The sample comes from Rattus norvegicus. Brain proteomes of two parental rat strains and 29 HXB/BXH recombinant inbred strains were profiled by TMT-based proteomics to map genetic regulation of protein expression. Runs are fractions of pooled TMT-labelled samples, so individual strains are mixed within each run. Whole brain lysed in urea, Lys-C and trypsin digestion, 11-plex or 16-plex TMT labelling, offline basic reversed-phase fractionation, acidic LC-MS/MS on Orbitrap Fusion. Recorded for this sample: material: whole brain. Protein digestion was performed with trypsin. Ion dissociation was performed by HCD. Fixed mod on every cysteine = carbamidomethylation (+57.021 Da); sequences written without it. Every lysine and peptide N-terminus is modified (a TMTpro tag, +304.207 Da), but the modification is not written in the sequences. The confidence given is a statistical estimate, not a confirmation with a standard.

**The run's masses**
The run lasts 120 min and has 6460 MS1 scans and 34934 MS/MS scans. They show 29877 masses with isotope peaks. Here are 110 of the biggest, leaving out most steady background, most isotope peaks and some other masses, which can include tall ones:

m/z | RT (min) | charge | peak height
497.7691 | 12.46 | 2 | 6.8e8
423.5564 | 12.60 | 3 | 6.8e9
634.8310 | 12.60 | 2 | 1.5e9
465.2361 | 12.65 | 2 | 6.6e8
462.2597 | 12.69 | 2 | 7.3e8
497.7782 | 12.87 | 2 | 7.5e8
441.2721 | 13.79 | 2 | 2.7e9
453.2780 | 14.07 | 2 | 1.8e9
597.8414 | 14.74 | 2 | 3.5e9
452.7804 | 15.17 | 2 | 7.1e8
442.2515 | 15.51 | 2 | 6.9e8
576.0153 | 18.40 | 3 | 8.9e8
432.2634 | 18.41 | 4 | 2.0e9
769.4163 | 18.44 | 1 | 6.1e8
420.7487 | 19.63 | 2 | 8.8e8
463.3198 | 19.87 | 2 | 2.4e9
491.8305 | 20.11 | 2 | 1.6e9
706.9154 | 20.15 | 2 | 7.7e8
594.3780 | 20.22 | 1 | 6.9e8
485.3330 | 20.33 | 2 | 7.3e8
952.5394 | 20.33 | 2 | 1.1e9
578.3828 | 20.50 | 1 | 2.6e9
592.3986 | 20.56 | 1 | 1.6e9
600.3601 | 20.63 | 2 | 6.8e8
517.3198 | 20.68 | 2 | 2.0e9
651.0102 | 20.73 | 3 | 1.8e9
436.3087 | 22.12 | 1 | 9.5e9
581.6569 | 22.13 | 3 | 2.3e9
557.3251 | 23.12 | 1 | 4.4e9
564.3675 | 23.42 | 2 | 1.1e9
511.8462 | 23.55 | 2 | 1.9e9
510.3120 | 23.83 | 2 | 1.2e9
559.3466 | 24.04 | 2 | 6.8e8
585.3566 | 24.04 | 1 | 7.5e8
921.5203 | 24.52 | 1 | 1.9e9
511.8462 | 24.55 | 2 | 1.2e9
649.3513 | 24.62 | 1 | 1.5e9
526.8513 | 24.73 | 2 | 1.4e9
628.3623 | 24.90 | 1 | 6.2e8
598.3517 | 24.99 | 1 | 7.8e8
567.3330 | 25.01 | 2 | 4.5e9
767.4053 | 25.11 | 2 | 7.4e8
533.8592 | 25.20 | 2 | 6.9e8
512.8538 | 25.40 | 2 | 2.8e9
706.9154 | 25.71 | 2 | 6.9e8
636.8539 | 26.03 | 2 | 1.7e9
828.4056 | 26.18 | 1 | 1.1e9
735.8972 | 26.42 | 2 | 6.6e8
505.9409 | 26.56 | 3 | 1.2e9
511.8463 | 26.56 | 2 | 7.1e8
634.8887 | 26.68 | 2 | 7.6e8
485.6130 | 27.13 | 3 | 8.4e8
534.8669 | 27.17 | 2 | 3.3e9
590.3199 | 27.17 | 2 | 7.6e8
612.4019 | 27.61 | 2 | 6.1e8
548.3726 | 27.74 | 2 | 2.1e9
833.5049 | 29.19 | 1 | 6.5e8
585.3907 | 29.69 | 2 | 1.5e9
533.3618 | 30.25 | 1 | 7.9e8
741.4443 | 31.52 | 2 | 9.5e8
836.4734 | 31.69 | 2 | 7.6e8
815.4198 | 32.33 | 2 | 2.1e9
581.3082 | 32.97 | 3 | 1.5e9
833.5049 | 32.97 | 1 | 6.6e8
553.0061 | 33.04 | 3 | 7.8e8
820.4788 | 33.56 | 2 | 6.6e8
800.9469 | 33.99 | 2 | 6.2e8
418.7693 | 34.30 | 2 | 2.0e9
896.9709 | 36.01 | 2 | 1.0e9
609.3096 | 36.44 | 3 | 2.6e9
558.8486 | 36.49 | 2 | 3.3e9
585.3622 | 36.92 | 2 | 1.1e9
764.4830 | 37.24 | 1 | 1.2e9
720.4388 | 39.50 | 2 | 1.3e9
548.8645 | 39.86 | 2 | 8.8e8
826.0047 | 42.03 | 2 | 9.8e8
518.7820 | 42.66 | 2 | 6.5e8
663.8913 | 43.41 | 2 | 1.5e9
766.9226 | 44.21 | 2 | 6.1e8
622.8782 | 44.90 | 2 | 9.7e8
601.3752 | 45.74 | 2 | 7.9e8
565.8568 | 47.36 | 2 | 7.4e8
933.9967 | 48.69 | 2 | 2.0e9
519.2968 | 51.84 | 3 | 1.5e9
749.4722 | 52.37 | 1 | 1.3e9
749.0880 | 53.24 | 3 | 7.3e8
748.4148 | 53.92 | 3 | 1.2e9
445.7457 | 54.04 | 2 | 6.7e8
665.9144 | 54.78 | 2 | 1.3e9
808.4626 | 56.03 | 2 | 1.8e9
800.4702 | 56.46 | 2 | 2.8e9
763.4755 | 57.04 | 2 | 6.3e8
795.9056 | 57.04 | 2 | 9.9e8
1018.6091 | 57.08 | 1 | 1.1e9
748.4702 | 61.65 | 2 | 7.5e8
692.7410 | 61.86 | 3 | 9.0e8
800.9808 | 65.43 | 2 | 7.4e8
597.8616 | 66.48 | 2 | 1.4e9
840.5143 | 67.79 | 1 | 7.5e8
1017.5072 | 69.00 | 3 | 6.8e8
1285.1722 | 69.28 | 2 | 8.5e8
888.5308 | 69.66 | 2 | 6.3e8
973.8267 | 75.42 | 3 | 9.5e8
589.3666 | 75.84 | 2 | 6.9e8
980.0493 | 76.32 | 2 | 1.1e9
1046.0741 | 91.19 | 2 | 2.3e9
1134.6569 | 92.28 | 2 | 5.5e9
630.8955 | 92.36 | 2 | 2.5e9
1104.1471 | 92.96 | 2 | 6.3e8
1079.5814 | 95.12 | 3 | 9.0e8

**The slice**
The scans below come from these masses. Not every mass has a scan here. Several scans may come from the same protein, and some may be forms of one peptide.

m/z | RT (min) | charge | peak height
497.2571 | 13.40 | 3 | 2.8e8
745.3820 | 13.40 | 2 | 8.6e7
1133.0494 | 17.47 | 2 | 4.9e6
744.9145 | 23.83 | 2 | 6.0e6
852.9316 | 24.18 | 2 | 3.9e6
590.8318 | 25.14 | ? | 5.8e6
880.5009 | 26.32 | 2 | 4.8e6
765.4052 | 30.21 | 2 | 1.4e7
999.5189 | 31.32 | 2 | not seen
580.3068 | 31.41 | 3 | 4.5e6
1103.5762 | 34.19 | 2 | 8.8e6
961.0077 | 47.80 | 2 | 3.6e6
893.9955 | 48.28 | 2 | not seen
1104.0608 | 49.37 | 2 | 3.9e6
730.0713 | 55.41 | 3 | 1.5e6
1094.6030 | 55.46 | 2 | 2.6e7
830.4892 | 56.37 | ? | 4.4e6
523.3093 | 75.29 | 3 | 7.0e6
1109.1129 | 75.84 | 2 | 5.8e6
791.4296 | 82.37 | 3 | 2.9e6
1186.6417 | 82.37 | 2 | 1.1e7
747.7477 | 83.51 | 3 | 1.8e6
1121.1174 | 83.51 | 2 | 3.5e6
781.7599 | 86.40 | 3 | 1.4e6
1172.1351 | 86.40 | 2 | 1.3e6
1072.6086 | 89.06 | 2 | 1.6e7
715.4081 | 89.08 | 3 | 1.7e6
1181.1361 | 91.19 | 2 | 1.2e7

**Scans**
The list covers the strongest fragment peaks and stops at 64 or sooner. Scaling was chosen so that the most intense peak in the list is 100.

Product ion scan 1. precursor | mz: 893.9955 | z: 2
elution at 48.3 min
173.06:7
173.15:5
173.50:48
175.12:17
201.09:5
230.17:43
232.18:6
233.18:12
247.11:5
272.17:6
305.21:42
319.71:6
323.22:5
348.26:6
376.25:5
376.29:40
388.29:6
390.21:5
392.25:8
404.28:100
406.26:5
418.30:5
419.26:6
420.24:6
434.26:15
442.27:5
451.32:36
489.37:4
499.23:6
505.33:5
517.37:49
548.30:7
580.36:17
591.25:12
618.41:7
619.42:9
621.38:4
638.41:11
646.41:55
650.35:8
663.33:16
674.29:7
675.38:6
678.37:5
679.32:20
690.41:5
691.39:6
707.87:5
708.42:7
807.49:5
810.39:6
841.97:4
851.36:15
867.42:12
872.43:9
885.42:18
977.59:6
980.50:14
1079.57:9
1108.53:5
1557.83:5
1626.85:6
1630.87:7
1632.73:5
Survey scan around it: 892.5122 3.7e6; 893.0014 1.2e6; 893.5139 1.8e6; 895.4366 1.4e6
Interpreted peaks: 451.32 [y1 +K], 580.36 [y2 +E], 708.42 [y3 +Q], 807.49 [y4 +V], 977.59 [y6 +GI], 419.26 [b1 +N], 548.30 [b2 +E], 663.33 [b3 +D], 810.39 [b4 +F], 867.42 [b5 +G], 980.50 [b6 +I], 1079.57 [b7 +V], 690.41 [y3-H2O], 691.39 [y3-NH3], 305.21 [tag ion]
Possible peptides: {"NEDFGIVQEK": "99%"}
From: Vacuolar protein sorting 13 homolog B (Vps13b, A0A8I5Y7Q0)

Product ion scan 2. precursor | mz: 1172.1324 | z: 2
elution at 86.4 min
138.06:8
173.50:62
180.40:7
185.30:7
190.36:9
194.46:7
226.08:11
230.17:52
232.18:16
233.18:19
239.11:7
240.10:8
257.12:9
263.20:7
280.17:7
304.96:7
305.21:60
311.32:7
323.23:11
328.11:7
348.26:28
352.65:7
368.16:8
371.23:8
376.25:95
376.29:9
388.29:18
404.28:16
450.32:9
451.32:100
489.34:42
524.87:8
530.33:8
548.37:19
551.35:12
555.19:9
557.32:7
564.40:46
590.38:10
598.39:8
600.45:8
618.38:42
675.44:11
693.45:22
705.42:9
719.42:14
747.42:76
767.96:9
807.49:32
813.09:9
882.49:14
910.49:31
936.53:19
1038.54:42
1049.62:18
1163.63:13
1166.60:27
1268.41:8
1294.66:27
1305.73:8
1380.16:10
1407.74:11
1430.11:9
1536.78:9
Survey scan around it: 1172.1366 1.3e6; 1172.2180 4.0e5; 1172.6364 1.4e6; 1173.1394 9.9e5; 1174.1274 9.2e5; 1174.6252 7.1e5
Interpreted peaks: 451.32 [y1 +K], 564.40 [y2 +L], 693.45 [y3 +E], 807.49 [y4 +N], 936.53 [y5 +E], 1049.62 [y6 +L], 1305.73 [y8 +QQ], 376.25 [b1 +A], 489.34 [b2 +L], 618.38 [b3 +E], 747.42 [b4 +E], 910.49 [b5 +Y], 1038.54 [b6 +Q], 1166.60 [b7 +Q], 1294.66 [b8 +Q], 1407.74 [b9 +L], 1536.78 [b10 +E], 675.44 [y3-H2O], 348.26 [a1], 590.38 [a3], 719.42 [a4], 882.49 [a5], 1163.63 [p-NH3++], 257.12 [int(QQ)], 305.21 [tag ion]
Possible peptides: {"ALEEYQQQLENELK": "99%"}
From: Utrophin (Utrn, G3V7L1)

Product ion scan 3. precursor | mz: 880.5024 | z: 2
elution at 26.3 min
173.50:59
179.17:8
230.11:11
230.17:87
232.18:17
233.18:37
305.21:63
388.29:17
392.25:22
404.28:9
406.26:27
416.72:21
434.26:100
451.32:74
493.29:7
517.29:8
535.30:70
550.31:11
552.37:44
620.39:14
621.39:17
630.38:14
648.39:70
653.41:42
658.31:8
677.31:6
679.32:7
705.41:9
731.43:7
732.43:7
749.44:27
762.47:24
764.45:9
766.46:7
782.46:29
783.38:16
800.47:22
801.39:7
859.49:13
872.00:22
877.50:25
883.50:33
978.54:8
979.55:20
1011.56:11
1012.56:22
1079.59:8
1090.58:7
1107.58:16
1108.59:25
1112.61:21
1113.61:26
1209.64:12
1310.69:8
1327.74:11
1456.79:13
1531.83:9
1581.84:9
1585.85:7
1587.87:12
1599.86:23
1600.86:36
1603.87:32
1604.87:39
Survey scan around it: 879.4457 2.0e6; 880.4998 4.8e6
Interpreted peaks: 451.32 [y1 +K], 552.37 [y2 +T], 653.41 [y3 +T], 782.46 [y4 +E], 883.50 [y5 +T], 1011.56 [y6 +Q], 1112.61 [y7 +T], 434.26 [b1 +E], 535.30 [b2 +T], 648.39 [b3 +L], 749.44 [b4 +T], 877.50 [b5 +Q], 978.54 [b6 +T], 1107.58 [b7 +E], 764.45 [y4-H2O], 517.29 [b2-H2O], 630.38 [b3-H2O], 731.43 [b4-H2O], 859.49 [b5-H2O], 406.26 [a1], 620.39 [a3], 1079.59 [a7], 230.11 [int(TQ)], 305.21 [tag ion], 1113.61 [y7 13C]
Possible peptides: {"ETLTQTETTK": "99%"}
From: Amyloid beta A4 precursor protein-binding family B member 1-interacting protein (Apbb1ip, A0ABK0L790)

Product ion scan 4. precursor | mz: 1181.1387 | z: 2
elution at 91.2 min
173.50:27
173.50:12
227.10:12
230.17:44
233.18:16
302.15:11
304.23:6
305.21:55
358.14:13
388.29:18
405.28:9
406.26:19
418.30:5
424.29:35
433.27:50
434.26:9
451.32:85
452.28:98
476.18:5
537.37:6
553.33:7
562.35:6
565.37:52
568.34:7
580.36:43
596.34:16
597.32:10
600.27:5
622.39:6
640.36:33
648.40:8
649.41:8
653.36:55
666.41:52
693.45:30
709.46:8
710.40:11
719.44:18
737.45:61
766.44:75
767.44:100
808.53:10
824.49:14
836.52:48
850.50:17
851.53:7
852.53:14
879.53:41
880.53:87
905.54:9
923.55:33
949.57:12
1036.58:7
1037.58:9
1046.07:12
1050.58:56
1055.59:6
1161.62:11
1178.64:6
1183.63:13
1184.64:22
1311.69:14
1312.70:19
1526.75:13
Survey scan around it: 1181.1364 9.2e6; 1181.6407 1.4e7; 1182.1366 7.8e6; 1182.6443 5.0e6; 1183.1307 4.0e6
Interpreted peaks: 451.32 [y1 +K], 580.36 [y2 +E], 693.45 [y3 +L], 824.49 [y4 +M], 1050.58 [y6 +PE], 1178.64 [y7 +Q], 452.28 [b1 +F], 565.37 [b2 +L], 666.41 [b3 +T], 737.45 [b4 +A], 836.52 [b5 +V], 923.55 [b6 +S], 1183.63 [b8 +ME], 1311.69 [b9 +Q], 562.35 [y2-H2O], 1161.62 [y7-NH3], 648.40 [b3-H2O], 719.44 [b4-H2O], 905.54 [b6-H2O], 1036.58 [b7-H2O], 424.29 [a1], 537.37 [a2], 709.46 [a4], 808.53 [a5], 227.10 [int(PE)], 358.14 [int(PEM)], 476.18 [int(SMEQ)], 600.27 [int(PEMLE)], 305.21 [tag ion], 1037.58 [b7-H2O 13C], 1312.70 [b9 13C]
Possible peptides: {"FLTAVSMEQPEMLEK": "99%"}
From: Glutathione S-transferase kappa 1 (Gstk1, P24473)

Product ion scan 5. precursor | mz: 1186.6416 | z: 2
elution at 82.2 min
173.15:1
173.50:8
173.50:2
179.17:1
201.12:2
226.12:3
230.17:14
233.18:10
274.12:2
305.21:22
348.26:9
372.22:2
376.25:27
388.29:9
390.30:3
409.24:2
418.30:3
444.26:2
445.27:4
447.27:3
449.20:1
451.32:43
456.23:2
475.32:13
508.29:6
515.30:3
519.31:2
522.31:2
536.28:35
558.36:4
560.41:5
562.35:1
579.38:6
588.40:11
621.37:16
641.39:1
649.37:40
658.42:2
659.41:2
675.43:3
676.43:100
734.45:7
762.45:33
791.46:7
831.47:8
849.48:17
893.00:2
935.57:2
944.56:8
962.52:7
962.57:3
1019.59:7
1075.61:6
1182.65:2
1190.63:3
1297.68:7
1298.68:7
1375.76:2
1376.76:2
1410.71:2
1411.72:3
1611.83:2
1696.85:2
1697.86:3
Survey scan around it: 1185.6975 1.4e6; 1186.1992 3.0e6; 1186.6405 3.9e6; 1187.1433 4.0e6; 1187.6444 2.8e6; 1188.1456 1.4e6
Interpreted peaks: 451.32 [y1 +K], 579.38 [y2 +Q], 676.43 [y3 +P], 791.46 [y4 +D], 962.52 [y6 +GN], 1075.61 [y7 +I], 1190.63 [y8 +D], 1410.71 [y10 +GY], 376.25 [b1 +A], 536.28 [b2 +C], 649.37 [b3 +L], 762.45 [b4 +I], 849.48 [b5 +S], 962.57 [b6 +L], 1019.59 [b7 +G], 1182.65 [b8 +Y], 1297.68 [b9 +D], 1696.85 [b13], 562.35 [y2-NH3], 658.42 [y3-H2O], 659.41 [y3-NH3], 831.47 [b5-H2O], 944.56 [b6-H2O], 348.26 [a1], 508.29 [a2], 621.37 [a3], 734.45 [a4], 201.12 [int(IS)], 226.12 [int(PQ)], 274.12 [int(CL)], 449.20 [int(LGYD)], 305.21 [tag ion], 1298.68 [b9 13C], 1697.86 [b13 13C]
Possible peptides: {"ACLISLGYDIGNDPQK": "99%"}
From: a variant or close relative of Alpha-actinin-1 (Actn1, Q9Z1P2)

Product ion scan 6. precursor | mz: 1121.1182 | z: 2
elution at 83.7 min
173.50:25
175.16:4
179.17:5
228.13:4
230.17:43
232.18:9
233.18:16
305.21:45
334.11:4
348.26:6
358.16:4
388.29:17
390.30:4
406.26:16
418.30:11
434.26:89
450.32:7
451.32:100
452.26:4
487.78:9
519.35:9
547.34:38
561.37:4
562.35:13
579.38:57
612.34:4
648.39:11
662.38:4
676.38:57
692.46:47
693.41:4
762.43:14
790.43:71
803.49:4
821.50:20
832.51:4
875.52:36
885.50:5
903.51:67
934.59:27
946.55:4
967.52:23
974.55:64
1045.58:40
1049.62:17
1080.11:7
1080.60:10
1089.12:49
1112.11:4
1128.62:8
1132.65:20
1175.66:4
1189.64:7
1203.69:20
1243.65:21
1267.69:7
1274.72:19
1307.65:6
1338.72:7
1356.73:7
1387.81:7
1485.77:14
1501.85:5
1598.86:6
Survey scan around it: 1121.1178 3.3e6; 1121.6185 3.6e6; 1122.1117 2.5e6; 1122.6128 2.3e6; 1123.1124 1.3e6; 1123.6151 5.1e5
Interpreted peaks: 451.32 [y1 +K], 579.38 [y2 +Q], 692.46 [y3 +L], 821.50 [y4 +E], 934.59 [y5 +L], 1049.62 [y6 +D], 1267.69 [y8 +AM[Oxidation]], 1338.72 [y9 +A], 434.26 [b1 +E], 547.34 [b2 +L], 676.38 [b3 +E], 790.43 [b4 +N], 903.51 [b5 +L], 974.55 [b6 +A], 1045.58 [b7 +A], 1307.65 [b9 +M[Oxidation]D], 561.37 [y2-H2O], 562.35 [y2-NH3], 803.49 [y4-H2O], 1132.65 [y7-CH4SO], 1203.69 [y8-CH4SO], 1274.72 [y9-CH4SO], 1387.81 [y10-CH4SO], 1501.85 [y11-CH4SO], 885.50 [b5-H2O], 1128.62 [b8-CH4SO], 1243.65 [b9-CH4SO], 1356.73 [b10-CH4SO], 1485.77 [b11-CH4SO], 1598.86 [b12-CH4SO], 406.26 [a1], 519.35 [a2], 648.39 [a3], 762.43 [a4], 875.52 [a5], 946.55 [a6], 1089.12 [p-CH4SO++], 1112.11 [p-H2O++], 228.13 [int(NL)], 334.11 [int(AM[Oxidation]D)], 358.16 [int(DLE)], 305.21 [tag ion]
Possible peptides: {"ELENLAAM[Oxidation]DLELQK": "99%"}
From: Secretogranin-1 (Chgb, O35314)

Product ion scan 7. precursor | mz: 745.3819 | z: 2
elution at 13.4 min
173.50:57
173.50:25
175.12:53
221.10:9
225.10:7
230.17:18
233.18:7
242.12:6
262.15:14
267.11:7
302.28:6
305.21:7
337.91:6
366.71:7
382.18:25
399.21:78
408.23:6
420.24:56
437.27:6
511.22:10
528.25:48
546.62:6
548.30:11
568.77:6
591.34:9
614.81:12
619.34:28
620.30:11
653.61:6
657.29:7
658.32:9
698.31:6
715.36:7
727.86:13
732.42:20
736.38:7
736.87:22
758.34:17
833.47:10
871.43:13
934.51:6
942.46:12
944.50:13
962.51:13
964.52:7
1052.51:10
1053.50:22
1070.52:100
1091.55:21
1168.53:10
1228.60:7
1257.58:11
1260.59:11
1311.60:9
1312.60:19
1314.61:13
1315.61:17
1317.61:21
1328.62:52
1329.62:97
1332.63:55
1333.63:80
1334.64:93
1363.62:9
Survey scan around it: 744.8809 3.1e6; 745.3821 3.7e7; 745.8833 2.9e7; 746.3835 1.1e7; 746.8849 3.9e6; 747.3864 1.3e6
Interpreted peaks: 175.12 [y1 +R], 262.15 [y2 +S], 399.21 [y3 +H], 528.25 [y4 +E], 657.29 [y5 +E], 758.34 [y6 +T], 871.43 [y7 +L], 942.46 [y8 +A], 1070.52 [y9 +Q], 420.24 [b1 +D], 548.30 [b2 +Q], 619.34 [b3 +A], 732.42 [b4 +L], 833.47 [b5 +T], 962.51 [b6 +E], 1091.55 [b7 +E], 1228.60 [b8 +H], 614.81 [b8++], 658.32 [b9++ +S], 382.18 [y3-NH3], 511.22 [y4-NH3], 1052.51 [y9-H2O], 1053.50 [y9-NH3], 944.50 [b6-H2O], 591.34 [a3], 934.51 [a6], 736.38 [p-H2O++], 736.87 [p-NH3++], 225.10 [int(HS)], 267.11 [int(EH)], 305.21 [tag ion]
Possible peptides: {"DQALTEEHSR": "99%"}
From: Alpha-actinin-1 (Actn1, Q9Z1P2)

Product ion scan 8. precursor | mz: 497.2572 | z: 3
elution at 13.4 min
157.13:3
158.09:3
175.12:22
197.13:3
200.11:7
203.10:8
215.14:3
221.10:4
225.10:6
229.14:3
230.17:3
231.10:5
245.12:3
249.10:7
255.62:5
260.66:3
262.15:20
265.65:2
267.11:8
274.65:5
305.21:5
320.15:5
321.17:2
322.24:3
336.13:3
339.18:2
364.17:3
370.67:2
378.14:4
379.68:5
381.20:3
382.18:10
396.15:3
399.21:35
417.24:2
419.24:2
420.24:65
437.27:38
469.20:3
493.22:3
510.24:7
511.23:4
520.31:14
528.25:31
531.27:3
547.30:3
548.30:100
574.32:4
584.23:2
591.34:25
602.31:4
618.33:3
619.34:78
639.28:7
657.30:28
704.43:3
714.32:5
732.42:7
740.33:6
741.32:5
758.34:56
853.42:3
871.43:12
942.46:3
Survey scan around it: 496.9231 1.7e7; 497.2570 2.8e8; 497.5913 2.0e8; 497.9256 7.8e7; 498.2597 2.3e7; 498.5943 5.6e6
The same neutral mass as scan 7, at another charge and at about the same time. Shared peaks include that scan's y1, y2, y3, y4, y5, y6, y7 and y8.
Interpreted peaks: 175.12 [y1 +R], 262.15 [y2 +S], 399.21 [y3 +H], 200.11 [y3++], 528.25 [y4 +E], 657.30 [y5 +E], 758.34 [y6 +T], 379.68 [y6++], 871.43 [y7 +L], 942.46 [y8 +A], 420.24 [b1 +D], 548.30 [b2 +Q], 619.34 [b3 +A], 732.42 [b4 +L], 158.09 [y1-NH3], 245.12 [y2-NH3], 381.20 [y3-H2O], 382.18 [y3-NH3], 510.24 [y4-H2O], 511.23 [y4-NH3], 255.62 [y4-H2O++], 639.28 [y5-H2O], 320.15 [y5-H2O++], 740.33 [y6-H2O], 741.32 [y6-NH3], 370.67 [y6-H2O++], 853.42 [y7-H2O], 531.27 [b2-NH3], 602.31 [b3-NH3], 520.31 [a2], 591.34 [a3], 704.43 [a4], 197.13 [int(LT-H2O)], 203.10 [int(TE-CO)], 215.14 [int(LT)], 225.10 [int(HS)], 231.10 [int(TE)], 249.10 [int(EH-H2O)], 267.11 [int(EH)], 378.14 [int(EEH-H2O)], 396.15 [int(EEH)], 305.21 [tag ion]
Possible peptides: {"DQALTEEHSR": "99%"}
From: Alpha-actinin-1 (Actn1, Q9Z1P2)

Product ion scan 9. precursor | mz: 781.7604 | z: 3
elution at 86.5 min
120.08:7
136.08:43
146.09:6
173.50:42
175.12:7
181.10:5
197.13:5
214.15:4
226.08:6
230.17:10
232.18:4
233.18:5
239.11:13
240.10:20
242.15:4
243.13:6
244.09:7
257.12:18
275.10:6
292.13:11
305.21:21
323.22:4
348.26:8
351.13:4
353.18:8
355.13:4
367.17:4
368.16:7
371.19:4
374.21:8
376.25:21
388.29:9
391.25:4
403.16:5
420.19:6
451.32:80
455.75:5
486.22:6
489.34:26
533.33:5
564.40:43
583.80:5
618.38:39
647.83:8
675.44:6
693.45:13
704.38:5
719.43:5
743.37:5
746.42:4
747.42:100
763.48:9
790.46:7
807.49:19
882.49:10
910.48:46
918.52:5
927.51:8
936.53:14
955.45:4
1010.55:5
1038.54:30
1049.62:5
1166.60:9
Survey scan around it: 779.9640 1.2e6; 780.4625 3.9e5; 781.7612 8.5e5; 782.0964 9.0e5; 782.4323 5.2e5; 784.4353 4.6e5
Same neutral mass as scan 2, at another charge and at about the same time. The peaks in common include that scan's b6, b7, y1, y2, y3, y4, y5 and y6.
Interpreted peaks: 451.32 [y1 +K], 564.40 [y2 +L], 693.45 [y3 +E], 807.49 [y4 +N], 936.53 [y5 +E], 1049.62 [y6 +L], 376.25 [b1 +A], 489.34 [b2 +L], 618.38 [b3 +E], 747.42 [b4 +E], 910.48 [b5 +Y], 1038.54 [b6 +Q], 1166.60 [b7 +Q], 675.44 [y3-H2O], 790.46 [y4-NH3], 918.52 [y5-H2O], 348.26 [a1], 719.43 [a4], 882.49 [a5], 1010.55 [a6], 214.15 [int(QL-CO)], 226.08 [int(EN-H2O)], 242.15 [int(QL)], 243.13 [int(LE)], 244.09 [int(EN)], 257.12 [int(QQ)], 292.13 [int(YQ)], 353.18 [int(QLE-H2O)], 371.19 [int(QLE)], 420.19 [int(YQQ)], 486.22 [int(LENE)], 136.08 [immonium Y], 305.21 [tag ion]
Possible peptides: {"ALEEYQQQLENELK": "99%"}
From: Utrophin (Utrn, G3V7L1)

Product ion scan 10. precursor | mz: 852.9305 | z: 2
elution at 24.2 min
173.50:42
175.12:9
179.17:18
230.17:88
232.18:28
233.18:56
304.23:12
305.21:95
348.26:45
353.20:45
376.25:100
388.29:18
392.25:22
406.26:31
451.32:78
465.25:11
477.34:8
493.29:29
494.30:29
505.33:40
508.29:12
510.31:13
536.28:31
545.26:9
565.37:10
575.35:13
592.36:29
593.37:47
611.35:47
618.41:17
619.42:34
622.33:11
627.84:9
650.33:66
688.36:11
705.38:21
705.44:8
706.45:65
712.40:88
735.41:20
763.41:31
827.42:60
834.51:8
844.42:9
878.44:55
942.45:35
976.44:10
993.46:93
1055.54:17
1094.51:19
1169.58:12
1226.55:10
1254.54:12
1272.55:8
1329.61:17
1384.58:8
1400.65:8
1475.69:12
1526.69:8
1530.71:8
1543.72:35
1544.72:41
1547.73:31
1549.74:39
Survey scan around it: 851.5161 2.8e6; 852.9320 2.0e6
Interpreted peaks: 451.32 [y1 +K], 611.35 [y2 +C], 712.40 [y3 +T], 827.42 [y4 +D], 942.45 [y5 +D], 1055.54 [y6 +L], 1169.58 [y7 +N], 1329.61 [y8 +C], 376.25 [b1 +A], 536.28 [b2 +C], 650.33 [b3 +N], 763.41 [b4 +L], 878.44 [b5 +D], 993.46 [b6 +D], 1094.51 [b7 +T], 1254.54 [b8 +C], 976.44 [b6-NH3], 348.26 [a1], 508.29 [a2], 622.33 [a3], 735.41 [a4], 1226.55 [a8], 844.42 [p-NH3++], 305.21 [tag ion]
Possible peptides: {"ACNLDDTCK": "99%"}
From: GDNF family receptor alpha-1 (Gfra1, Q62997)

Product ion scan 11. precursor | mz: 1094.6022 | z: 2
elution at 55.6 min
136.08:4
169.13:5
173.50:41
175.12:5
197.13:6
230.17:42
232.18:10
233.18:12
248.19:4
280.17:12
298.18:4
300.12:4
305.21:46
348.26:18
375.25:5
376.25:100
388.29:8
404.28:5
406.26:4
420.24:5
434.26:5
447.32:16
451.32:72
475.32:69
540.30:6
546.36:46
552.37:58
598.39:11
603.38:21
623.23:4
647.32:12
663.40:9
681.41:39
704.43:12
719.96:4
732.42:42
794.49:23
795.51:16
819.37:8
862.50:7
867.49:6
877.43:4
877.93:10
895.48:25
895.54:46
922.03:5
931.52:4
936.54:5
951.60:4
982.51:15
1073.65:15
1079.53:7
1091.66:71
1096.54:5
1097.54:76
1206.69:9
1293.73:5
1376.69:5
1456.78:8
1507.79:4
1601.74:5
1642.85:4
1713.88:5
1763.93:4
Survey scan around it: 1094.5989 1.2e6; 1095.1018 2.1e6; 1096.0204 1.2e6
Interpreted peaks: 451.32 [y1 +K], 552.37 [y2 +T], 681.41 [y3 +E], 794.49 [y4 +L], 895.54 [y5 +T], 1091.66 [y7 +PV], 1206.69 [y8 +D], 1293.73 [y9 +S], 1456.78 [y10 +Y], 1642.85 [y12 +GE], 1713.88 [y13 +A], 376.25 [b1 +A], 475.32 [b2 +V], 546.36 [b3 +A], 603.38 [b4 +G], 732.42 [b5 +E], 895.48 [b6 +Y], 982.51 [b7 +S], 1097.54 [b8 +D], 1507.79 [b12], 663.40 [y3-H2O], 1073.65 [y7-H2O], 1079.53 [b8-H2O], 1376.69 [b11-H2O], 348.26 [a1], 447.32 [a2], 704.43 [a5], 867.49 [a6], 169.13 [int(PV-CO)], 197.13 [int(PV)], 280.17 [int(PVT-H2O)], 298.18 [int(PVT)], 300.12 [int(SDP)], 540.30 [int(PVTLE)], 136.08 [immonium Y], 305.21 [tag ion]
Possible peptides: {"AVAGEYSDPVTLETK": "99%"}
From: Fibronectin type III and SPRY domain containing 1-like (Fsd1l, A0A0G2JZ60)

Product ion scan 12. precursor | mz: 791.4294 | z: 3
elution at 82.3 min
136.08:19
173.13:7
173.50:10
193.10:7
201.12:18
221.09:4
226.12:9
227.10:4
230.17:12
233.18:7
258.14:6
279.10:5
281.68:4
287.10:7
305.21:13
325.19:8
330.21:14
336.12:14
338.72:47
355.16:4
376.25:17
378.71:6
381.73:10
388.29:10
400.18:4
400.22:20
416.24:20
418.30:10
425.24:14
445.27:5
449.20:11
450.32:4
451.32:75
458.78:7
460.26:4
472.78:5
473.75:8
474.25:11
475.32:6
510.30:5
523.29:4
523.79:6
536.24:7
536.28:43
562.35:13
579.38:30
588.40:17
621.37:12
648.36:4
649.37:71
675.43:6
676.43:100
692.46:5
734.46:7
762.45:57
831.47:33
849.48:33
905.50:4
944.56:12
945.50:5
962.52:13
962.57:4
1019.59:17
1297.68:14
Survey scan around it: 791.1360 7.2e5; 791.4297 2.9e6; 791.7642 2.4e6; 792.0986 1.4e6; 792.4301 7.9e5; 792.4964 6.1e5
Same neutral mass as scan 5, at another charge and at about the same time. Recurring here: scan 5's b5, b6, b7, b9, y1, y2, y3 and y6.
Interpreted peaks: 451.32 [y1 +K], 579.38 [y2 +Q], 676.43 [y3 +P], 338.72 [y3++], 905.50 [y5 +ND], 962.52 [y6 +G], 376.25 [b1 +A], 536.28 [b2 +C], 649.37 [b3 +L], 762.45 [b4 +I], 849.48 [b5 +S], 962.57 [b6 +L], 1019.59 [b7 +G], 1297.68 [b9 +YD], 562.35 [y2-NH3], 281.68 [y2-NH3++], 330.21 [y3-NH3++], 945.50 [y6-NH3], 831.47 [b5-H2O], 944.56 [b6-H2O], 621.37 [a3], 734.46 [a4], 173.13 [int(IS-CO)], 193.10 [int(GY-CO)], 201.12 [int(IS)], 221.09 [int(GY)], 226.12 [int(PQ)], 258.14 [int(SLG)], 279.10 [int(YD)], 287.10 [int(GND)], 336.12 [int(GYD)], 400.18 [int(DIGN)], 449.20 [int(LGYD)], 136.08 [immonium Y], 305.21 [tag ion]
Possible peptides: {"ACLISLGYDIGNDPQK": "99%"}
From: a variant or close relative of Alpha-actinin-1 (Actn1, Q9Z1P2)

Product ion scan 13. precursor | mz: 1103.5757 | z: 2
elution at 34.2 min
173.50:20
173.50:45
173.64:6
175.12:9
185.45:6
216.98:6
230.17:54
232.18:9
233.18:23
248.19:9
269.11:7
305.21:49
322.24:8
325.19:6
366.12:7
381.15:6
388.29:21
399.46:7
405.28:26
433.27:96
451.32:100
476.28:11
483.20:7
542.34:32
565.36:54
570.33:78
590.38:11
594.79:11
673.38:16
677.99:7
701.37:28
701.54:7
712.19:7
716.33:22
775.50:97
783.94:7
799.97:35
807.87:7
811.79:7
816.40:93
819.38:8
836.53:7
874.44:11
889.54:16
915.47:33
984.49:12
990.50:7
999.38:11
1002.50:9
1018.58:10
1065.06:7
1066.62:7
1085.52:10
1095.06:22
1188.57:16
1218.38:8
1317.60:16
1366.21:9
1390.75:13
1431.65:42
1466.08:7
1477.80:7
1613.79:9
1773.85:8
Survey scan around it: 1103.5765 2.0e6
Interpreted peaks: 451.32 [y1 +K], 565.36 [y2 +N], 775.50 [y4 +PL], 889.54 [y5 +N], 1018.58 [y6 +E], 1390.75 [y10], 433.27 [b1 +Q], 570.33 [b2 +H], 701.37 [b3 +M], 816.40 [b4 +D], 915.47 [b5 +V], 1002.50 [b6 +S], 1188.57 [b8 +GE], 594.79 [b8++], 1317.60 [b9 +E], 1431.65 [b10 +N], 716.33 [b10++], 984.49 [b6-H2O], 405.28 [a1], 542.34 [a2], 673.38 [a3], 1095.06 [p-NH3++], 269.11 [int(HM)], 325.19 [int(NPL)], 483.20 [int(HMDV)], 305.21 [tag ion]
Possible peptides: {"QHMDVSGEENPLNK": "99%"}
From: Aminopeptidase B (Rnpep, O09175)

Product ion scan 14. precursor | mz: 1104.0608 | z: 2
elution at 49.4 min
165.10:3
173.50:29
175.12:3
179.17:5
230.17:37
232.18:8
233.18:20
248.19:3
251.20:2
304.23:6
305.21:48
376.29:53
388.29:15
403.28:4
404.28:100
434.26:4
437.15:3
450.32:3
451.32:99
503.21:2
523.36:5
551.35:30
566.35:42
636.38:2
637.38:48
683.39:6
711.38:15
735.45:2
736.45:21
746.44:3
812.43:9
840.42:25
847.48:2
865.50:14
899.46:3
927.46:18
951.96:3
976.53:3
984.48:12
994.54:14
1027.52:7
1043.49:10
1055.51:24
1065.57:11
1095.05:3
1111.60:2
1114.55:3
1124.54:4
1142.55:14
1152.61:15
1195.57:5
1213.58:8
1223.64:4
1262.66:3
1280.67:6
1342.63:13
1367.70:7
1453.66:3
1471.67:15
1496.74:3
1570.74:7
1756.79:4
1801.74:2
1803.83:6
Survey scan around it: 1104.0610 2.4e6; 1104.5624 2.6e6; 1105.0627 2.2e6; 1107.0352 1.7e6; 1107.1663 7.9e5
Interpreted peaks: 451.32 [y1 +K], 566.35 [y2 +D], 637.38 [y3 +A], 736.45 [y4 +V], 865.50 [y5 +E], 994.54 [y6 +E], 1065.57 [y7 +A], 1152.61 [y8 +S], 1223.64 [y9 +A], 1280.67 [y10 +G], 1367.70 [y11 +S], 1496.74 [y12 +E], 1803.83 [y14 +FC], 404.28 [b1 +V], 551.35 [b2 +F], 711.38 [b3 +C], 840.42 [b4 +E], 927.46 [b5 +S], 984.48 [b6 +G], 1055.51 [b7 +A], 1142.55 [b8 +S], 1213.58 [b9 +A], 1342.63 [b10 +E], 1471.67 [b11 +E], 1570.74 [b12 +V], 1756.79 [b14 +AD], 847.48 [y5-H2O], 976.53 [y6-H2O], 1262.66 [y10-H2O], 1124.54 [b8-H2O], 1195.57 [b9-H2O], 1453.66 [b11-H2O], 376.29 [a1], 523.36 [a2], 683.39 [a3], 812.43 [a4], 899.46 [a5], 1027.52 [a7], 1114.55 [a8], 1095.05 [p-H2O++], 437.15 [int(FCE)], 305.21 [tag ion]
Possible peptides: {"VFCESGASAEEVADK": "99%"}
From: Threonine synthase-like 1 (Thnsl1, E9PTK4)

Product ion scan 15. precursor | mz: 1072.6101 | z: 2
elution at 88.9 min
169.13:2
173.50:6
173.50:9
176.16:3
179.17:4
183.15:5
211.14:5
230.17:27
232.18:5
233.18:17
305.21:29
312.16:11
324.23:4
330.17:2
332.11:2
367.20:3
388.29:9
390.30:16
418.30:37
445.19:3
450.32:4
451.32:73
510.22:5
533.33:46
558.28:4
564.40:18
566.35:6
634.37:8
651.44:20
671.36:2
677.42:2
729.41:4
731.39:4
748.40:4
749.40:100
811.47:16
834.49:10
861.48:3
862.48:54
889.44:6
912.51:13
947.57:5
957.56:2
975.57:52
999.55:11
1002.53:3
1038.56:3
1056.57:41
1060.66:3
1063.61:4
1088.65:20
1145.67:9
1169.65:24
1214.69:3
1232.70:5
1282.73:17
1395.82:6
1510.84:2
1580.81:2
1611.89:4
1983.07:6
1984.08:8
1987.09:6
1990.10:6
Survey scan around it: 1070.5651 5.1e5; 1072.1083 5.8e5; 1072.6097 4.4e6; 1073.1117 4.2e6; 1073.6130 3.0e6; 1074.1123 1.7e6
Interpreted peaks: 451.32 [y1 +K], 564.40 [y2 +L], 651.44 [y3 +S], 811.47 [y4 +C], 912.51 [y5 +T], 999.55 [y6 +S], 1056.57 [y7 +G], 1169.65 [y8 +L], 1282.73 [y9 +L], 1395.82 [y10 +I], 1510.84 [y11 +D], 1611.89 [y12 +T], 418.30 [b1 +L], 533.33 [b2 +D], 634.37 [b3 +T], 749.40 [b4 +D], 862.48 [b5 +I], 975.57 [b6 +L], 1088.65 [b7 +L], 1145.67 [b8 +G], 1232.70 [b9 +S], 1580.81 [b12 +TCS], 1038.56 [y7-H2O], 731.39 [b4-H2O], 957.56 [b6-H2O], 1214.69 [b9-H2O], 390.30 [a1], 834.49 [a5], 947.57 [a6], 1060.66 [a7], 1063.61 [p-H2O++], 312.16 [int(TDI-H2O)], 330.17 [int(TDI)], 332.11 [int(DTD)], 445.19 [int(DTDI)], 305.21 [tag ion]
Possible peptides: {"LDTDILLGSTCSLK": "99%"}
From: Glycerol-3-phosphate phosphatase (Pgp, D3ZDK7)

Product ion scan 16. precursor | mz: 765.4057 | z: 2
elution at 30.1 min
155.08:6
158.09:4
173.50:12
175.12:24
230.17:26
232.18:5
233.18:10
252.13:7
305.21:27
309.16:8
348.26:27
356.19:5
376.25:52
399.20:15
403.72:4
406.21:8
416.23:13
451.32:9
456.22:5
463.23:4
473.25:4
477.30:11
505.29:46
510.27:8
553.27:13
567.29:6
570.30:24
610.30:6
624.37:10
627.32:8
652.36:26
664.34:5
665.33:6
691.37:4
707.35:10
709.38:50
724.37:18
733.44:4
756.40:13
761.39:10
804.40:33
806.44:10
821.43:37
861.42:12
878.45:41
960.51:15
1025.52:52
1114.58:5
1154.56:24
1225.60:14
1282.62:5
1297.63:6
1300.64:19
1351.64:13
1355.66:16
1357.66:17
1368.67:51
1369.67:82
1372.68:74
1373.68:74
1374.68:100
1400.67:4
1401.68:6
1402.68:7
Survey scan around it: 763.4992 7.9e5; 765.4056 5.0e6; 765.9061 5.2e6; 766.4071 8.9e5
Interpreted peaks: 175.12 [y1 +R], 416.23 [y4 +PGS], 473.25 [y5 +G], 570.30 [y6 +P], 627.32 [y7 +G], 724.37 [y8 +P], 821.43 [y9 +P], 878.45 [y10 +G], 1025.52 [y11 +F], 1154.56 [y12 +E], 376.25 [b1 +A], 505.29 [b2 +E], 652.36 [b3 +F], 709.38 [b4 +G], 806.44 [b5 +P], 960.51 [b7 +PG], 1114.58 [b9 +PG], 158.09 [y1-NH3], 399.20 [y4-NH3], 456.22 [y5-NH3], 553.27 [y6-NH3], 610.30 [y7-NH3], 707.35 [y8-NH3], 804.40 [y9-NH3], 861.42 [y10-NH3], 691.37 [b4-H2O], 348.26 [a1], 477.30 [a2], 624.37 [a3], 756.40 [p-H2O++], 155.08 [int(GP)], 252.13 [int(GPP)], 309.16 [int(GPPG)], 406.21 [int(PPGPG)], 463.23 [int(PGPGPG)], 305.21 [tag ion]
Possible peptides: {"AEFGPPGPGPGSR": "99%"}
From: Aminopeptidase B (Rnpep, O09175)

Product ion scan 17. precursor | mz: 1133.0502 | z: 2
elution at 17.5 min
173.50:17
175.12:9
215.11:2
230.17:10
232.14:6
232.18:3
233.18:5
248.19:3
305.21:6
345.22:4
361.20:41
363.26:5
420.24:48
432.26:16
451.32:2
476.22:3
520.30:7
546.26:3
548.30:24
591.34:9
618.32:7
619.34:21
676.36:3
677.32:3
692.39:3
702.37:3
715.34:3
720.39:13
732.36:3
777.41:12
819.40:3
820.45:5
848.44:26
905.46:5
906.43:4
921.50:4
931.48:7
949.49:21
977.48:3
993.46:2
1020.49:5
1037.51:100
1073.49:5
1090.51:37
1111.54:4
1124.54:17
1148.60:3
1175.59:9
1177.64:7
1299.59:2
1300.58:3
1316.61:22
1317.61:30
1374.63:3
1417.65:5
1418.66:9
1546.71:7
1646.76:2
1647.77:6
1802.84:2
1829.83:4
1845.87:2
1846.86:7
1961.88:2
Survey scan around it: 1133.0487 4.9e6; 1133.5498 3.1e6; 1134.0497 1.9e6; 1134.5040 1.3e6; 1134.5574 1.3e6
Interpreted peaks: 175.12 [y1 +R], 232.14 [y2 +G], 345.22 [y3 +L], 432.26 [y4 +S], 618.32 [y6 +GE], 732.36 [y7 +N], 819.40 [y8 +S], 906.43 [y9 +S], 993.46 [y10 +S], 1090.51 [y11 +P], 1316.61 [y13 +PE], 1417.65 [y14 +T], 1646.76 [y17 +TGA], 1845.87 [y19 +QA], 420.24 [b1 +D], 548.30 [b2 +Q], 619.34 [b3 +A], 720.39 [b4 +T], 777.41 [b5 +G], 848.44 [b6 +A], 949.49 [b7 +T], 1175.59 [b9 +PE], 1647.77 [b14], 215.11 [y2-NH3], 715.34 [y7-NH3], 1073.49 [y11-NH3], 1299.59 [y13-NH3], 702.37 [b4-H2O], 931.48 [b7-H2O], 520.30 [a2], 591.34 [a3], 692.39 [a4], 820.45 [a6], 921.50 [a7], 1124.54 [p-NH3++], 305.21 [tag ion], 1300.58 [y13-NH3 13C], 1317.61 [y13 13C]
Possible peptides: {"DQATGATPEPSSSNGESLGR": "99%"}
From: Phosphatidylinositol transfer protein, membrane-associated 2 (Pitpnm2, A0A8I6AUE0)

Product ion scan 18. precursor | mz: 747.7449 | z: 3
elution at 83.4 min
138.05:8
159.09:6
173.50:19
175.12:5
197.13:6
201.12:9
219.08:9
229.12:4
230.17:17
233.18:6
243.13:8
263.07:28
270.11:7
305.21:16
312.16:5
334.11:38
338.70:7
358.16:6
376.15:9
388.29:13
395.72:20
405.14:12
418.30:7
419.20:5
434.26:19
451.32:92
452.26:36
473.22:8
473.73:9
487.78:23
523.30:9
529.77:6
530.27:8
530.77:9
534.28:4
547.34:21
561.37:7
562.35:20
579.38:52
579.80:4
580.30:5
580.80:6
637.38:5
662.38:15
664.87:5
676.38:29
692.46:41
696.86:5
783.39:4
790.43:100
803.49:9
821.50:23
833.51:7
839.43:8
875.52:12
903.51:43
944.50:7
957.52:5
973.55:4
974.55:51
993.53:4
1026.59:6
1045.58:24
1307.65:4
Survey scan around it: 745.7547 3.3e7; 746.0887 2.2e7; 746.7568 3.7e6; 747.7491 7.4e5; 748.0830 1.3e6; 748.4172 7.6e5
The same neutral mass as scan 6, at another charge and at about the same time. Shared peaks include that scan's b5, b6, b7, b9, y1, y2, y3 and y4.
Interpreted peaks: 451.32 [y1 +K], 579.38 [y2 +Q], 692.46 [y3 +L], 821.50 [y4 +E], 434.26 [b1 +E], 547.34 [b2 +L], 676.38 [b3 +E], 790.43 [b4 +N], 903.51 [b5 +L], 974.55 [b6 +A], 1045.58 [b7 +A], 1307.65 [b9 +M[Oxidation]D], 561.37 [y2-H2O], 562.35 [y2-NH3], 803.49 [y4-H2O], 839.43 [y12-NH3++], 957.52 [b6-NH3], 875.52 [a5], 201.12 [int(DL-CO)], 219.08 [int(AM[Oxidation])], 229.12 [int(DL)], 243.13 [int(LE)], 263.07 [int(M[Oxidation]D)], 334.11 [int(AM[Oxidation]D)], 358.16 [int(DLE)], 376.15 [int(M[Oxidation]DL)], 405.14 [int(AAM[Oxidation]D)], 305.21 [tag ion]
Possible peptides: {"ELENLAAM[Oxidation]DLELQK": "99%"}
From: Secretogranin-1 (Chgb, O35314)

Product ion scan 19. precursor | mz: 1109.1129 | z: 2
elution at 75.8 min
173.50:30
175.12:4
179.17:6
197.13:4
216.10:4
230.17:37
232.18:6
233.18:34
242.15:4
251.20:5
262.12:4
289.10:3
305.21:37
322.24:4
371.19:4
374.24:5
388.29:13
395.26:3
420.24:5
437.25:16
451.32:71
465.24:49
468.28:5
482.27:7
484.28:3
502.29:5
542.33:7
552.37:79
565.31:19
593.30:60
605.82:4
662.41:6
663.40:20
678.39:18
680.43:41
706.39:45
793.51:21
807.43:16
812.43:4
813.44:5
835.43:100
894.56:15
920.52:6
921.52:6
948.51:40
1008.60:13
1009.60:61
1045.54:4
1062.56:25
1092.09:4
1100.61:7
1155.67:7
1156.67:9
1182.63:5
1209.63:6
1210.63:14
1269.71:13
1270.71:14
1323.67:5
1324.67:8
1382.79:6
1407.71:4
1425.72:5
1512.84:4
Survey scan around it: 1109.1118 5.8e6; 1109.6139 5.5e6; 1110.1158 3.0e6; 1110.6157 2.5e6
Interpreted peaks: 451.32 [y1 +K], 552.37 [y2 +T], 680.43 [y3 +Q], 793.51 [y4 +L], 894.56 [y5 +T], 1008.60 [y6 +N], 1155.67 [y7 +F], 1269.71 [y8 +N], 1382.79 [y9 +I], 465.24 [b1 +C], 593.30 [b2 +Q], 706.39 [b3 +L], 835.43 [b4 +E], 948.51 [b5 +I], 1062.56 [b6 +N], 1209.63 [b7 +F], 1323.67 [b8 +N], 662.41 [y3-H2O], 663.40 [y3-NH3], 1045.54 [b6-NH3], 437.25 [a1], 565.31 [a2], 678.39 [a3], 807.43 [a4], 920.52 [a5], 1100.61 [p-NH3++], 216.10 [int(NT)], 242.15 [int(QL)], 262.12 [int(NF)], 371.19 [int(QLE)], 484.28 [int(QLEI)], 305.21 [tag ion], 921.52 [a5 13C], 1156.67 [y7 13C], 1270.71 [y8 13C]
Possible peptides: {"CQLEINFNTLQTK": "99%"}
From: Alpha-actinin-1 (Actn1, Q9Z1P2) (or a close relative)

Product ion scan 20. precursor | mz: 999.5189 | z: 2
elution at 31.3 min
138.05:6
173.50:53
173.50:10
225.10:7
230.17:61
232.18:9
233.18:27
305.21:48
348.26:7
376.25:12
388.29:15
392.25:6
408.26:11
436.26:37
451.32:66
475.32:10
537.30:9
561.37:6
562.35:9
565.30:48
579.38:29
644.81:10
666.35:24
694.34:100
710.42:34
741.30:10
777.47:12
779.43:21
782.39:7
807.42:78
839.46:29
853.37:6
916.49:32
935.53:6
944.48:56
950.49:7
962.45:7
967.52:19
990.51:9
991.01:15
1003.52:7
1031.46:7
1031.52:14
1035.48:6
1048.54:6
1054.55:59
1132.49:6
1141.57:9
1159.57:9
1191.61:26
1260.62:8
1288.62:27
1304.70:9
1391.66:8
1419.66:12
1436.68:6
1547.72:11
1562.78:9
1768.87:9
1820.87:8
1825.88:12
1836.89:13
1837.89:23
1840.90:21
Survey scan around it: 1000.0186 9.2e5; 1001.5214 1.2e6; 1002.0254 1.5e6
Interpreted peaks: 451.32 [y1 +K], 579.38 [y2 +Q], 710.42 [y3 +M], 839.46 [y4 +E], 967.52 [y5 +Q], 1054.55 [y6 +S], 1191.61 [y7 +H], 1304.70 [y8 +L], 1562.78 [y10 +EE], 436.26 [b1 +M], 565.30 [b2 +E], 694.34 [b3 +E], 807.42 [b4 +L], 944.48 [b5 +H], 1031.52 [b6 +S], 1159.57 [b7 +Q], 1288.62 [b8 +E], 644.81 [b8++], 1419.66 [b9 +M], 1547.72 [b10 +Q], 561.37 [y2-H2O], 562.35 [y2-NH3], 950.49 [y5-NH3], 1141.57 [b7-H2O], 408.26 [a1], 537.30 [a2], 666.35 [a3], 779.43 [a4], 916.49 [a5], 1003.52 [a6], 1260.62 [a8], 1391.66 [a9], 990.51 [p-H2O++], 991.01 [p-NH3++], 225.10 [int(HS)], 305.21 [tag ion]
Possible peptides: {"MEELHSQEMQK": "99%"}
From: Splicing factor proline and glutamine rich (Sfpq, A0ABZ3NND6)

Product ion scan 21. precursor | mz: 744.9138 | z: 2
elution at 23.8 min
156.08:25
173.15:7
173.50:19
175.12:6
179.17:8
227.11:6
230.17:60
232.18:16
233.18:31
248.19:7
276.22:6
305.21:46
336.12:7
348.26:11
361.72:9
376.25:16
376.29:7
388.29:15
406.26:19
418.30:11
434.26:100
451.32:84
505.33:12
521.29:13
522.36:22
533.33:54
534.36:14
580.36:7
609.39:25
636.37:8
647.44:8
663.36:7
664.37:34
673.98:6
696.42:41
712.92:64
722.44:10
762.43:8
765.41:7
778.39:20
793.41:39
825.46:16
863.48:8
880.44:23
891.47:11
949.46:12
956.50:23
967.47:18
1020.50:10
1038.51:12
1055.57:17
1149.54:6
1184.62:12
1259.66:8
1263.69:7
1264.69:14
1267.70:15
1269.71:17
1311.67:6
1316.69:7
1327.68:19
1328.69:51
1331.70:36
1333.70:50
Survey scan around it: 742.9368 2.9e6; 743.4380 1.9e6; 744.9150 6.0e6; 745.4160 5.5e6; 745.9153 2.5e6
Interpreted peaks: 451.32 [y1 +K], 522.36 [y2 +A], 609.39 [y3 +S], 696.42 [y4 +S], 825.46 [y5 +E], 956.50 [y6 +M], 1055.57 [y7 +V], 434.26 [b1 +E], 533.33 [b2 +V], 664.37 [b3 +M], 793.41 [b4 +E], 880.44 [b5 +S], 967.47 [b6 +S], 1038.51 [b7 +A], 949.46 [b6-H2O], 1020.50 [b7-H2O], 406.26 [a1], 505.33 [a2], 636.37 [a3], 765.41 [a4], 305.21 [tag ion]
Possible peptides: {"EVMESSAK": "99%"}
From: FERM domain containing 5 (Frmd5, A0ABK0LPZ1)

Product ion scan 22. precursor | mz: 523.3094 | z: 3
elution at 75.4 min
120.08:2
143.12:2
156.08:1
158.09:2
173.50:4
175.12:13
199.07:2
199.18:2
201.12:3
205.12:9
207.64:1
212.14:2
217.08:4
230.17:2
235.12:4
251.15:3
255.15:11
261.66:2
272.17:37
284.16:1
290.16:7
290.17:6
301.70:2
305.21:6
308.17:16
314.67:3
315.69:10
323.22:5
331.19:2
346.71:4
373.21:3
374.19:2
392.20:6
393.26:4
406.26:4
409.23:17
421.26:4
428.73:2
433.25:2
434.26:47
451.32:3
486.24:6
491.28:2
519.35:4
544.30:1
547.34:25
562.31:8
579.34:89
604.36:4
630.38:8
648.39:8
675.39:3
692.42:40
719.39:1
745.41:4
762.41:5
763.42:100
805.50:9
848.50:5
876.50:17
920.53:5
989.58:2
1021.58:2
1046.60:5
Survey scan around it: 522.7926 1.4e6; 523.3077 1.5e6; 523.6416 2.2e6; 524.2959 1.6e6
Interpreted peaks: 175.12 [y1 +R], 272.17 [y2 +P], 409.23 [y3 +H], 205.12 [y3++], 261.66 [y4++ +L], 579.34 [y5 +G], 290.17 [y5++], 692.42 [y6 +L], 346.71 [y6++], 805.50 [y7 +L], 920.53 [y8 +D], 1021.58 [y9 +T], 434.26 [b1 +E], 547.34 [b2 +L], 648.39 [b3 +T], 763.42 [b4 +D], 876.50 [b5 +L], 989.58 [b6 +L], 1046.60 [b7 +G], 158.09 [y1-NH3], 255.15 [y2-NH3], 392.20 [y3-NH3], 562.31 [y5-NH3], 675.39 [y6-NH3], 630.38 [b3-H2O], 745.41 [b4-H2O], 406.26 [a1], 519.35 [a2], 848.50 [a5], 199.07 [int(TD-H2O)], 217.08 [int(TD)], 235.12 [int(HP)], 251.15 [int(LH)], 308.17 [int(GLH)], 421.26 [int(LGLH)], 305.21 [tag ion]
Possible peptides: {"ELTDLLGLHPR": "99%"}
From: Utrophin (Utrn, G3V7L1)

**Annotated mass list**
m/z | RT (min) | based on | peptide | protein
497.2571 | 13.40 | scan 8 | DQALTEEHSR | Actn1
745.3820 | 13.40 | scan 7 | DQALTEEHSR | Actn1
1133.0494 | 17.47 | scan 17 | DQATGATPEPSSSNGESLGR | Pitpnm2
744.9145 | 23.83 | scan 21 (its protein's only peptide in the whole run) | EVMESSAK | Frmd5 (rests on one peptide)
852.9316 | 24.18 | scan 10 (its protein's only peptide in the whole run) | ACNLDDTCK | Gfra1 (rests on one peptide)
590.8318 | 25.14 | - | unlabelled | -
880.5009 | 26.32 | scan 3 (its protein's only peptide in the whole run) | ETLTQTETTK | Apbb1ip (rests on one peptide)
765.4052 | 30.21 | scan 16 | AEFGPPGPGPGSR | Rnpep
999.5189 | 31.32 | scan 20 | MEELHSQEMQK | Sfpq
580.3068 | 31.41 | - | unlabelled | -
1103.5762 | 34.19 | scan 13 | QHMDVSGEENPLNK | Rnpep
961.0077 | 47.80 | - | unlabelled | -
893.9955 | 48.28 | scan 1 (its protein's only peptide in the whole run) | NEDFGIVQEK | Vps13b (rests on one peptide)
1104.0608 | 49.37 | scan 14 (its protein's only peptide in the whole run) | VFCESGASAEEVADK | Thnsl1 (rests on one peptide)
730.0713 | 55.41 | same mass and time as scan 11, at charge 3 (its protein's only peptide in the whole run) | AVAGEYSDPVTLETK | Fsd1l (rests on one peptide)
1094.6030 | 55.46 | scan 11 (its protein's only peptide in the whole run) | AVAGEYSDPVTLETK | Fsd1l (rests on one peptide)
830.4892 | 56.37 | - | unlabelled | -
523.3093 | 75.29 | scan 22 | ELTDLLGLHPR | Utrn
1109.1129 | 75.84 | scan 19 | CQLEINFNTLQTK | Actn1 (or a close relative)
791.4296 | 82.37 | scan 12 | ACLISLGYDIGNDPQK | a variant or close relative of Actn1
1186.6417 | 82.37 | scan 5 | ACLISLGYDIGNDPQK | a variant or close relative of Actn1
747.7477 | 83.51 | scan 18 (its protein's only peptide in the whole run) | ELENLAAM[Oxidation]DLELQK | Chgb (rests on one peptide)
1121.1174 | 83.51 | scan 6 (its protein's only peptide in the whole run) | ELENLAAM[Oxidation]DLELQK | Chgb (rests on one peptide)
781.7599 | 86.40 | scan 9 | ALEEYQQQLENELK | Utrn
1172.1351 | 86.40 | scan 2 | ALEEYQQQLENELK | Utrn
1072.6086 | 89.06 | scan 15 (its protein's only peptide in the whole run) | LDTDILLGSTCSLK | Pgp (rests on one peptide)
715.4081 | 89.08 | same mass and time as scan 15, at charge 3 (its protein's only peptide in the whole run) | LDTDILLGSTCSLK | Pgp (rests on one peptide)
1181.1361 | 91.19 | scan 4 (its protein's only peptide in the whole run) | FLTAVSMEQPEMLEK | Gstk1 (rests on one peptide)

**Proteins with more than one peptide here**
- Scans 2, 9 and 22: 2 peptides of Utrophin (Utrn, G3V7L1). These scans cover residues 844-854 and 892-905 of its 3419 residues.
- Scans 5, 7, 8, 12 and 19: 3 peptides of Alpha-actinin-1 (Actn1, Q9Z1P2) or of its close relatives.
- Scans 13 and 16: 2 peptides of Aminopeptidase B (Rnpep, O09175). These scans cover residues 45-57 and 381-394 of its 650 residues.